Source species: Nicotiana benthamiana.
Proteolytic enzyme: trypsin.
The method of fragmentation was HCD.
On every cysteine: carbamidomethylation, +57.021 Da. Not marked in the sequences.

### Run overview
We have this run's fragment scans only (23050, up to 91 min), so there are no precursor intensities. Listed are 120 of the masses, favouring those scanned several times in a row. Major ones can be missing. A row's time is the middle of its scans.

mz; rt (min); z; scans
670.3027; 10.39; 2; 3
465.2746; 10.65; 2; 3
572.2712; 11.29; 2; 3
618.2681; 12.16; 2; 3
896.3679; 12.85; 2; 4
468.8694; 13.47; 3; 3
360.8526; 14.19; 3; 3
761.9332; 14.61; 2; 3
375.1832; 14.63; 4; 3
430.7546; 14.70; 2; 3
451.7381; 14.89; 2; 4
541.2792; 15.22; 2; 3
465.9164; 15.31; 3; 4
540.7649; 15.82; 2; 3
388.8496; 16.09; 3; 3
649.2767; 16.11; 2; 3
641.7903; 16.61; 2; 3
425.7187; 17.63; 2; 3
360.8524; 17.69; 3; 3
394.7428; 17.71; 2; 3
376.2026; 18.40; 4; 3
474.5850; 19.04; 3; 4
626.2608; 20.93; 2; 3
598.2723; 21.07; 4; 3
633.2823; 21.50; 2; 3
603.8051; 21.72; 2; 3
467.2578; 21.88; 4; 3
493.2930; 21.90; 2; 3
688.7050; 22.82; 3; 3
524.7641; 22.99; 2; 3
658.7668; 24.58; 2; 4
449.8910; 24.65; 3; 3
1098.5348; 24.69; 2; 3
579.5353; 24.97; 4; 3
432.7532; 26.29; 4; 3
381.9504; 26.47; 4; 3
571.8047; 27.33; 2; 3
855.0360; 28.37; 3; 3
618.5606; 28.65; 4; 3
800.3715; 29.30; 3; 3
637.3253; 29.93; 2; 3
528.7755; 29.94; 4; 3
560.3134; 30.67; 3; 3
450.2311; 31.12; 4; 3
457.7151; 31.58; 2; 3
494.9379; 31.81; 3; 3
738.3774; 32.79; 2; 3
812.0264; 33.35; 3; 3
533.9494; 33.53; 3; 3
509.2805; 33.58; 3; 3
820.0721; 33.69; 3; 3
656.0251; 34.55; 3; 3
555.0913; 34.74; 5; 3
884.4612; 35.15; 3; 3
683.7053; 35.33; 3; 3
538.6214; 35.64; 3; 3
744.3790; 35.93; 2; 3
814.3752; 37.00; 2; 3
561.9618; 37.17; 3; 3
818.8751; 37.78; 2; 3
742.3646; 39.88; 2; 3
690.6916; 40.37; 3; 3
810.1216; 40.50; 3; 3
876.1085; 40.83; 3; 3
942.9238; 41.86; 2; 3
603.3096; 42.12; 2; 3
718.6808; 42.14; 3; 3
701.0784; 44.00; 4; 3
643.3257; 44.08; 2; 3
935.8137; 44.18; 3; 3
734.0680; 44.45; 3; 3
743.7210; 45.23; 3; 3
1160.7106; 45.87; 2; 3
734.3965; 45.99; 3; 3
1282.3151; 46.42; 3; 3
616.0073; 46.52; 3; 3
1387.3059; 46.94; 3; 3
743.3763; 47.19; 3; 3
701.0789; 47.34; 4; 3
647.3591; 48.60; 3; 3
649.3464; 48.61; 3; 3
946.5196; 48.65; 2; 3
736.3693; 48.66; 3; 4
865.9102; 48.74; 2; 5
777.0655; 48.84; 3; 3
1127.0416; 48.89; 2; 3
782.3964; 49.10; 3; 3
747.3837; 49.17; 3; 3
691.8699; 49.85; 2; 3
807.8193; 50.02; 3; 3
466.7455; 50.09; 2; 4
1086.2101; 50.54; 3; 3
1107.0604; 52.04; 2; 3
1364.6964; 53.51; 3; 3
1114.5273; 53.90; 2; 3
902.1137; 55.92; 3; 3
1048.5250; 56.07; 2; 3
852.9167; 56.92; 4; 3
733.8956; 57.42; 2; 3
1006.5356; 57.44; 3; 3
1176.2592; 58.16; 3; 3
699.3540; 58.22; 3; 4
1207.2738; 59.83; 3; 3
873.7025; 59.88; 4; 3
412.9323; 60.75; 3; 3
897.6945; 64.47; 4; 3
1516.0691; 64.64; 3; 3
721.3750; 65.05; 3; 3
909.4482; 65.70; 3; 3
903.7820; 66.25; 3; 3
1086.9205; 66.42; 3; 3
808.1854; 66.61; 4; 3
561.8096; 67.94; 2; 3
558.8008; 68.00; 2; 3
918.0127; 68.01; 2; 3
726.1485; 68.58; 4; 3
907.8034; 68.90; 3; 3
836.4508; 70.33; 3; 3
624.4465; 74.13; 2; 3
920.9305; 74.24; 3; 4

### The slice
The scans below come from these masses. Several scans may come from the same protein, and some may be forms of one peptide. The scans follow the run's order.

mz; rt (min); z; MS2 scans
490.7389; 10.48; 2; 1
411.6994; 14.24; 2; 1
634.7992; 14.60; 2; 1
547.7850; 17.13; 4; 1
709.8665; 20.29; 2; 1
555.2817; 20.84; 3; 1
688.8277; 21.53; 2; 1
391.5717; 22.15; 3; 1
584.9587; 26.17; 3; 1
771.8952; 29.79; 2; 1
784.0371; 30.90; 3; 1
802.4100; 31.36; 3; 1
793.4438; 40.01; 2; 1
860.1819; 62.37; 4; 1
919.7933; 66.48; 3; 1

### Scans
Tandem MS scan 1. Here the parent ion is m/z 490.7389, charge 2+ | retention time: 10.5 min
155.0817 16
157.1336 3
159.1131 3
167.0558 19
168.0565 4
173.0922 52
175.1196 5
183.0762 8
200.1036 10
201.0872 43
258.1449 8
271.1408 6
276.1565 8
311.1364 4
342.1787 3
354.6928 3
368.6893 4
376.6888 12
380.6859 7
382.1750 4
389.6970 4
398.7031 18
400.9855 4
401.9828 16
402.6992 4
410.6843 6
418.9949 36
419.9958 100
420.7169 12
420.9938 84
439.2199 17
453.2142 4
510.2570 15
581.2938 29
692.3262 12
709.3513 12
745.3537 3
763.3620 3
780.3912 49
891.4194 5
Putative peptide: AEAQAAYEK
Confidence: 0.99
From: FAM10 family protein At4g22670-like isoform X1 (LOC104229745, A0A1U7WQ81, Nicotiana sylvestris)
What each peak is: y2 276.1565, y3 439.2199, y4 510.2570, y5 581.2938, y6 709.3513, y7 780.3912, b2 201.0872, y2-H2O 258.1449, y6-NH3 692.3262, y7-NH3 763.3620, y8-H2O 891.4194, b2-H2O 183.0762, b4-H2O 382.1750, b5-H2O 453.2142, a2 173.0922, int(AQ) 200.1036, int(AQA) 271.1408, int(AQAA) 342.1787

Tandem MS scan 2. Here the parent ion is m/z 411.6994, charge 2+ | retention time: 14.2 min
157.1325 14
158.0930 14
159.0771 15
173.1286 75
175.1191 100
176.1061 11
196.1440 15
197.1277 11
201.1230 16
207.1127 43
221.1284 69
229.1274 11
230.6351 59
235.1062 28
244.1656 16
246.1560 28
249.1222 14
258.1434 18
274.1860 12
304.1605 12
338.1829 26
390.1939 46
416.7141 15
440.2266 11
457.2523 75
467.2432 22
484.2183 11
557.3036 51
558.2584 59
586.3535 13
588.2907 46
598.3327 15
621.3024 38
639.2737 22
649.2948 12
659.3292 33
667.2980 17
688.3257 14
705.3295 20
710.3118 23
Putative peptide: YAMPNAR
Confidence: 0.98
From: ATP-dependent Clp protease proteolytic subunit (LOC104242665, A0A1U7YB67, Nicotiana sylvestris)
What each peak is: y1 175.1191, y2 246.1560, y4 457.2523, y4(2+) 229.1274, y5 588.2907, y6 659.3292, b2 235.1062, y1-NH3 158.0930, y4-NH3 440.2266, a2 207.1127

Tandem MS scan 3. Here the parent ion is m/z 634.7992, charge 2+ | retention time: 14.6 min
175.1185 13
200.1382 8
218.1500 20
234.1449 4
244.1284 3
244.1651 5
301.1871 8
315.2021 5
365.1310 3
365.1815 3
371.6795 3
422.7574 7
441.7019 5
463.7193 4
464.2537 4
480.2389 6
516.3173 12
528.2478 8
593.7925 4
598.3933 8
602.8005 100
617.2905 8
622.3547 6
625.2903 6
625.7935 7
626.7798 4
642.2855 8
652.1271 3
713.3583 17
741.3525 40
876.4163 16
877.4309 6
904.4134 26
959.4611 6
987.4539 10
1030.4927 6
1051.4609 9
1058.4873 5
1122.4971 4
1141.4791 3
Putative peptide: [Acetyl]-AREENVYM[Oxidation]AK
Confidence: 0.99
From: 14-3-3-like protein C (P93343, Nicotiana tabacum)
What each peak is: y2 218.1500, y3 365.1815, b4 528.2478, b5 642.2855, b6 741.3525, b7 904.4134, b8 1051.4609, b9 1122.4971, y2-H2O 200.1382, y3-CH4SO 301.1871, y4-CH4SO 464.2537, b8-CH4SO 987.4539, b9-CH4SO 1058.4873, a6 713.3583, a7 876.4163, precursor-CH4SO(2+) 602.8005, precursor-H2O(2+) 625.7935

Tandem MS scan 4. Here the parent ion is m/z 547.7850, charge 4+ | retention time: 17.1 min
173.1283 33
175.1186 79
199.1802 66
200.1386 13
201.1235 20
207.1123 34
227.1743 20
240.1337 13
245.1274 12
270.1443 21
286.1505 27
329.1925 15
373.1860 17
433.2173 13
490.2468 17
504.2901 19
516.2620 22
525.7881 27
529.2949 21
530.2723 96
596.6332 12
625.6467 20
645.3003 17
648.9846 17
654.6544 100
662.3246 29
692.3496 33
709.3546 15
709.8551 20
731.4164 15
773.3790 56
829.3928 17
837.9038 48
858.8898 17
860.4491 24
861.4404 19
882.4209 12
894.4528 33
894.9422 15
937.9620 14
Putative peptide: ILSSIEQKEESRGNEQNVK
Confidence: 0.99
From: a variant or close relative of 14-3-3-like protein C (P93343, Nicotiana tabacum)
What each peak is: y9(2+) 516.2620, y11(2+) 645.3003, y12(2+) 709.3546, y13(2+) 773.3790, y14(2+) 837.9038, y15(2+) 894.4528, y15(3+) 596.6332, y16(2+) 937.9620, y16(3+) 625.6467, y17(3+) 654.6544, y18(3+) 692.3496, b2 227.1743, y14-NH3(2+) 829.3928, a2 199.1802, int(LS-CO) 173.1283, int(LS) 201.1235, y12(2+) isotope 709.8551

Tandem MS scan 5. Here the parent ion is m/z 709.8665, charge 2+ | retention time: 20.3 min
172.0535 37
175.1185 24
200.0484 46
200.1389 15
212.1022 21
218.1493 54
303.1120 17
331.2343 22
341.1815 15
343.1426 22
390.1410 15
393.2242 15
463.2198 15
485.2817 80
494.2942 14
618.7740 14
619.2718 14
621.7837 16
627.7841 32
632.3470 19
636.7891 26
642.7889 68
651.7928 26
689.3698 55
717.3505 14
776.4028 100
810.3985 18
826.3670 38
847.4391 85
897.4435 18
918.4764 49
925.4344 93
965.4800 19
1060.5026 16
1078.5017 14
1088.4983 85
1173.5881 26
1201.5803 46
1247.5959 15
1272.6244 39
Putative peptide: [Acetyl]-ASPREENVYLAK
Confidence: 0.99
From: a variant or close relative of 14-3-3-like protein C (P93343, Nicotiana tabacum)
What each peak is: y2 218.1493, y3 331.2343, y4 494.2942, y8 965.4800, b7 826.3670, b8 925.4344, b8(2+) 463.2198, b9 1088.4983, b10 1201.5803, b11 1272.6244, y2-H2O 200.1389, a8 897.4435, a9 1060.5026, a10 1173.5881

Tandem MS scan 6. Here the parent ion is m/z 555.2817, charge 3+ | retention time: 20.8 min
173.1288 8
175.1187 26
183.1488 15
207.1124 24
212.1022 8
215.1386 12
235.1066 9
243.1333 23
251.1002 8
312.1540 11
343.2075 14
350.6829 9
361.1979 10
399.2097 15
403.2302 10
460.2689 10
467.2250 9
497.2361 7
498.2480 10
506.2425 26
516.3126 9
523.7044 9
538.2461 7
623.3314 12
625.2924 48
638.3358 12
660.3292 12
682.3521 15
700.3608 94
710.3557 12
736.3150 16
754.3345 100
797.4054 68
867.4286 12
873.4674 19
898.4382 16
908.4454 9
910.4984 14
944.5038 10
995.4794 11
Putative peptide: VIRDTDPIEASYER
Confidence: 0.90
From: U1 small nuclear ribonucleoprotein A-like isoform X1 (LOC104225820, A0A1U7WFH3, Nicotiana sylvestris)
What each peak is: y1 175.1187, y3 467.2250, y5 625.2924, y6 754.3345, b6 700.3608, b6(2+) 350.6829, b7 797.4054, b7(2+) 399.2097, b8 910.4984, b6-H2O 682.3521, int(IE-CO) 215.1386, int(IE) 243.1333, int(SY) 251.1002

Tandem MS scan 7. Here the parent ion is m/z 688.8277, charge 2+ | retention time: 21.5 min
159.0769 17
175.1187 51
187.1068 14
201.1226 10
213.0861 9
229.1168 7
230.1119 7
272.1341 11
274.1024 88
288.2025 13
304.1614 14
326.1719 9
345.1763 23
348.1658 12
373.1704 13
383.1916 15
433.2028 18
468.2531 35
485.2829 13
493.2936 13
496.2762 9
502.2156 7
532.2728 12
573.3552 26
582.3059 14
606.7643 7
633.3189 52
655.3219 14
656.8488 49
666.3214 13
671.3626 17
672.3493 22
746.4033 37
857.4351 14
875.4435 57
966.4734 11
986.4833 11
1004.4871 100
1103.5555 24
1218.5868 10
Putative peptide: TGDVEELTVEER
Confidence: 0.99
From: a variant or close relative of 14-3-3-like protein C (P93343, Nicotiana tabacum)
What each peak is: y1 175.1187, y2 304.1614, y3 433.2028, y4 532.2728, y5 633.3189, y6 746.4033, y7 875.4435, y8 1004.4871, y9 1103.5555, y10 1218.5868, b2 159.0769, b3 274.1024, b4 373.1704, b5 502.2156, y7-H2O 857.4351, y8-H2O 986.4833, a4 345.1763, int(TV) 201.1226, int(VE) 229.1168

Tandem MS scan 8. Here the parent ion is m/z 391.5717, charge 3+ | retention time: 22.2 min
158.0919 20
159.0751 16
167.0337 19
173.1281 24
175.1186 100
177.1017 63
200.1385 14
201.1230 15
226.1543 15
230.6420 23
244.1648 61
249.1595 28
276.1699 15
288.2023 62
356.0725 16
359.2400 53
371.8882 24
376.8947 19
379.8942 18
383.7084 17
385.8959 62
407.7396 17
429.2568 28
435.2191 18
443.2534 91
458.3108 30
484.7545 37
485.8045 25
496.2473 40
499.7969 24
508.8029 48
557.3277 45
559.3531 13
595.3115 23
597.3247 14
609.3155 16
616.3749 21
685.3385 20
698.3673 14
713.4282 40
Putative peptide: RFRPGTVALR
Confidence: 0.99
From: Histone H3.2 (B34, Q76MV0, Nicotiana tabacum)
What each peak is: y1 175.1186, y2 288.2023, y3 359.2400, y4 458.3108, y5 559.3531, y6 616.3749, y7 713.4282, y9(2+) 508.8029, b3(2+) 230.6420, b4 557.3277, b7(2+) 407.7396, b8(2+) 443.2534, b9(2+) 499.7969, y1-NH3 158.0919, b5-NH3 597.3247, b6-NH3 698.3673, precursor-NH3(3+) 385.8959, int(GT) 159.0751, int(TV-CO) 173.1281, int(TV) 201.1230

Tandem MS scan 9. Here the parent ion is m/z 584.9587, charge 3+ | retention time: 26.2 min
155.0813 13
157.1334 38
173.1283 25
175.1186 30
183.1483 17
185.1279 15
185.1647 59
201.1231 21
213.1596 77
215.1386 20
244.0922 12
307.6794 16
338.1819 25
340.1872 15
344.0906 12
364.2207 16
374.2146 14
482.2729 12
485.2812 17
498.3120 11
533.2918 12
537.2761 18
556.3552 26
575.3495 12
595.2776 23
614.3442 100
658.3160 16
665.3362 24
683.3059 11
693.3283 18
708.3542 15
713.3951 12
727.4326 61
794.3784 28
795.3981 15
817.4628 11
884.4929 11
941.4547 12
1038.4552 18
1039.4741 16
Putative peptide: ISQQLQNFEQYQAR
Confidence: 0.99
From: GDSL esterase/lipase LTL1-like (LOC104247458, A0A1U7YIM1, Nicotiana sylvestris)
What each peak is: y1 175.1186, y3 374.2146, y4 537.2761, y5 665.3362, y6 794.3784, y7 941.4547, b2 201.1231, y8-NH3 1038.4552, b7-NH3 795.3981, a2 173.1283

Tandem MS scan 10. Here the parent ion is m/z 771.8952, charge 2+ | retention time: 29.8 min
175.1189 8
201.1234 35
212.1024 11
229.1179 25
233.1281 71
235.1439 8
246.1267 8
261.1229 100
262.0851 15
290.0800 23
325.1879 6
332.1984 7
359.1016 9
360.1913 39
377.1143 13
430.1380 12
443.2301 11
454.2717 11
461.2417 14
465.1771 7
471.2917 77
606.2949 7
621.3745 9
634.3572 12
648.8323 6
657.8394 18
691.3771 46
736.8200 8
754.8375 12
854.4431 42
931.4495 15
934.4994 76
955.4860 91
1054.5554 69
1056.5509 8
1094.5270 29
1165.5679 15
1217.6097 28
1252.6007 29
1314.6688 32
Putative peptide: VEPYVTYGYPNLK
Confidence: 0.99
From: 60S ribosomal protein L7-4 (LOC104231621, A0A1U7WWG3, Nicotiana sylvestris)
What each peak is: y4 471.2917, y5 634.3572, y6 691.3771, y7 854.4431, y8 955.4860, y9 1054.5554, y10 1217.6097, y11 1314.6688, y11(2+) 657.8394, b2 229.1179, y11-H2O(2+) 648.8323, a2 201.1234, int(PN) 212.1024, int(PY-CO) 233.1281, int(PY) 261.1229, int(PNL) 325.1879, int(PYV) 360.1913, int(PYVT) 461.2417

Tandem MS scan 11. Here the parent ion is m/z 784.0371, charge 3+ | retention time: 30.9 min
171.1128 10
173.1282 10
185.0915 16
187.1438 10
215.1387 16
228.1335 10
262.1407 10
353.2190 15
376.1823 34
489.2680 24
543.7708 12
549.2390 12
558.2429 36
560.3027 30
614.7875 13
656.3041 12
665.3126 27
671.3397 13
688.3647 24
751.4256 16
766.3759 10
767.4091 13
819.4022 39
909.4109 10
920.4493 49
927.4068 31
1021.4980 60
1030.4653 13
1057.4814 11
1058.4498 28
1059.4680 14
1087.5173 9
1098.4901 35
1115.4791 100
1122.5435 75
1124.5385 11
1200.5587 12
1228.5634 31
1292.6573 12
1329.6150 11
Putative peptide: LGRPEDDGSMGITTTMQAINDK
Confidence: 0.99
From: G3BP-like protein isoform X1 (LOC104225308, A0A1U7WDQ4, Nicotiana sylvestris)
What each peak is: y2 262.1407, y3 376.1823, y4 489.2680, y5 560.3027, y6 688.3647, y7 819.4022, y8 920.4493, y9 1021.4980, y10 1122.5435, y12 1292.6573, b2 171.1128, b9 927.4068, b10 1058.4498, b11 1115.4791, b11(2+) 558.2429, b12 1228.5634, b12(2+) 614.7875, b13 1329.6150, b13(2+) 665.3126, y6-NH3 671.3397, b9-H2O 909.4109, b11-H2O(2+) 549.2390, b13-H2O(2+) 656.3041, a10 1030.4653, int(IT-CO) 187.1438, int(IT) 215.1387, int(IN) 228.1335

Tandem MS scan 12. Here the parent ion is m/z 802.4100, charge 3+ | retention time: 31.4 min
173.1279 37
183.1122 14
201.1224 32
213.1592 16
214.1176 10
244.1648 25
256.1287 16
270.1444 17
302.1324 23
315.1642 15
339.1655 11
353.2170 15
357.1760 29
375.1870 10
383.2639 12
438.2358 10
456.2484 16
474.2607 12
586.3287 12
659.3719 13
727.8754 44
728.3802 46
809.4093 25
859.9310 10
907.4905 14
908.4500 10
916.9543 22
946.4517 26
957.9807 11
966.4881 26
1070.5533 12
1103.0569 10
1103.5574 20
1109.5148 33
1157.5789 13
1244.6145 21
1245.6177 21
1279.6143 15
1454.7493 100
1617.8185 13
Putative peptide: VTSSVVNTYPLSSYTFGTKEPK
Confidence: 0.99
From: Pre-mRNA cleavage factor Im 25 kDa subunit (LOC104246755, A0A1U7Y9Y6, Nicotiana sylvestris)
What each peak is: y2 244.1648, y6 659.3719, y8 907.4905, y9 1070.5533, y10 1157.5789, y11 1244.6145, y13 1454.7493, y13(2+) 727.8754, y14 1617.8185, y14(2+) 809.4093, y15(2+) 859.9310, y16(2+) 916.9543, y17(2+) 966.4881, y20(2+) 1103.0569, b2 201.1224, b4 375.1870, b5 474.2607, y16-NH3(2+) 908.4500, y17-NH3(2+) 957.9807, b2-H2O 183.1122, b3-H2O 270.1444, b4-H2O 357.1760, b5-H2O 456.2484, a2 173.1279, int(VN) 214.1176, int(VNT) 315.1642, y13(2+) isotope 728.3802, y20(2+) isotope 1103.5574, y11 isotope 1245.6177

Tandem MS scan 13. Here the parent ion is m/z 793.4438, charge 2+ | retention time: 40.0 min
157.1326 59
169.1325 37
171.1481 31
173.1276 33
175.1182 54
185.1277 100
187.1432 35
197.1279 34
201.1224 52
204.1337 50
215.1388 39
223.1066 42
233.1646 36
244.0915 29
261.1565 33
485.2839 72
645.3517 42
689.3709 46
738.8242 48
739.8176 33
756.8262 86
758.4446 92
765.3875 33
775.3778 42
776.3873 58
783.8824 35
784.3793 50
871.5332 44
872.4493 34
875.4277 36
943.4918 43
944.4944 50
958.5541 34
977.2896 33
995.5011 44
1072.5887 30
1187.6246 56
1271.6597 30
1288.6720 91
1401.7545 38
Putative peptide: no peptide assigned

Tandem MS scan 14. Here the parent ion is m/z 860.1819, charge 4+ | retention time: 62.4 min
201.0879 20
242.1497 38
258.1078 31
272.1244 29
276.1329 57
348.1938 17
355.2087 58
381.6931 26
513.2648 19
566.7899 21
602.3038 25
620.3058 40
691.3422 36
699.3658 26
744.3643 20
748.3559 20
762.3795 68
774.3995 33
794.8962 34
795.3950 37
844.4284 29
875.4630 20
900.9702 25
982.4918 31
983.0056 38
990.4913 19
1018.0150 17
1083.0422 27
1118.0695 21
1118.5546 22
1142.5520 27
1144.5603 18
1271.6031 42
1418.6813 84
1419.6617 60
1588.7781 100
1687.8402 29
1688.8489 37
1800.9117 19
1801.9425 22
Putative peptide: FQSSAVAALQEAAEAYLVGLFEDTNLCAIHAK
Confidence: 0.99
From: Histone H3.2 (B34, Q76MV0, Nicotiana tabacum)
What each peak is: y3 355.2087, y6 699.3658, y10 1142.5520, y11 1271.6031, y12 1418.6813, y14 1588.7781, y14(2+) 794.8962, y15 1687.8402, y15(2+) 844.4284, y16 1800.9117, y16(2+) 900.9702, y17(2+) 982.4918, y18(2+) 1018.0150, y20(2+) 1118.0695, b2 276.1329, b6 620.3058, b7 691.3422, b8 762.3795, b9 875.4630, y21-H2O(2+) 1144.5603, b6-H2O 602.3038, b8-H2O 744.3643, int(EA) 201.0879, int(LQ) 242.1497, int(QE) 258.1078, int(EAA) 272.1244, int(AYL) 348.1938, y14(2+) isotope 795.3950, y15 isotope 1688.8489

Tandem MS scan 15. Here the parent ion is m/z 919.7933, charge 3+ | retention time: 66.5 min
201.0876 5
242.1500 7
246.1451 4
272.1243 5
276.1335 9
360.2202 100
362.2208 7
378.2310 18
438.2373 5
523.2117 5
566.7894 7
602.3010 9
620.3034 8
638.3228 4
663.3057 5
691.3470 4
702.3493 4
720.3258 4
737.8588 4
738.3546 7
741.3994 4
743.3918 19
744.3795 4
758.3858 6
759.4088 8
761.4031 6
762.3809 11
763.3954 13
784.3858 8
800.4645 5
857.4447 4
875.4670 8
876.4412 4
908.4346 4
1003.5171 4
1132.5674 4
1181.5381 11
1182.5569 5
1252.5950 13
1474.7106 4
Against scan 14, the neutral mass is about 680.34 Da lighter. The peaks in common include that scan's b2, b6, b7, b8 and b9. Shifted by that mass: that scan's y14 to 908.4346 (y8 here).
Putative peptide: FQSSAVAALQEAAEAYLVGLFEDTNL
Confidence: 0.90
From: Histone H3.2 (B34, Q76MV0, Nicotiana tabacum)
What each peak is: y2 246.1451, y8 908.4346, b2 276.1335, b6 620.3034, b7 691.3470, b8 762.3809, b9 875.4670, b10 1003.5171, b11 1132.5674, b15 1474.7106, y6-H2O 720.3258, b6-H2O 602.3010, b8-H2O 744.3795, b9-H2O 857.4447, int(AVA) 242.1500, int(EAA) 272.1243

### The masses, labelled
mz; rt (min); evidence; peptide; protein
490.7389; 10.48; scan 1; AEAQAAYEK; FAM10 family protein At4g22670-like isoform X1 (A0A1U7WQ81)
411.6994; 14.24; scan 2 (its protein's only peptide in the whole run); YAMPNAR; ATP-dependent Clp protease proteolytic subunit (A0A1U7YB67) (rests on one peptide)
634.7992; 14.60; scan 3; [Acetyl]-AREENVYM[Oxidation]AK; 14-3-3-like protein C (P93343)
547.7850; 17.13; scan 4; ILSSIEQKEESRGNEQNVK; a variant or close relative of 14-3-3-like protein C (P93343)
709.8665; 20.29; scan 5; [Acetyl]-ASPREENVYLAK; a variant or close relative of 14-3-3-like protein C (P93343)
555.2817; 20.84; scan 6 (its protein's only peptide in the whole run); VIRDTDPIEASYER; U1 small nuclear ribonucleoprotein A-like isoform X1 (A0A1U7WFH3) (rests on one peptide)
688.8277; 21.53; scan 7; TGDVEELTVEER; a variant or close relative of 14-3-3-like protein C (P93343)
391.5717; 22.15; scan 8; RFRPGTVALR; B34
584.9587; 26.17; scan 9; ISQQLQNFEQYQAR; GDSL esterase/lipase LTL1-like (A0A1U7YIM1)
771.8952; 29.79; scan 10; VEPYVTYGYPNLK; 60S ribosomal protein L7-4 (A0A1U7WWG3)
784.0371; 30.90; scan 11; LGRPEDDGSMGITTTMQAINDK; G3BP-like protein isoform X1 (A0A1U7WDQ4)
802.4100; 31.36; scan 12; VTSSVVNTYPLSSYTFGTKEPK; Pre-mRNA cleavage factor Im 25 kDa subunit (A0A1U7Y9Y6)
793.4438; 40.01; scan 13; unassigned; -
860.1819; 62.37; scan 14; FQSSAVAALQEAAEAYLVGLFEDTNLCAIHAK; B34
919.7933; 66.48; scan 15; FQSSAVAALQEAAEAYLVGLFEDTNL; B34

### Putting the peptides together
- Scans 3, 4, 5 and 7: 4 peptides of 14-3-3-like protein C (P93343, Nicotiana tabacum) or of its close relatives.
- Scans 8, 14 and 15: 3 peptides of Histone H3.2 (B34, Q76MV0, Nicotiana tabacum). These scans cover residues 41-50 and 85-116 of its 136 residues.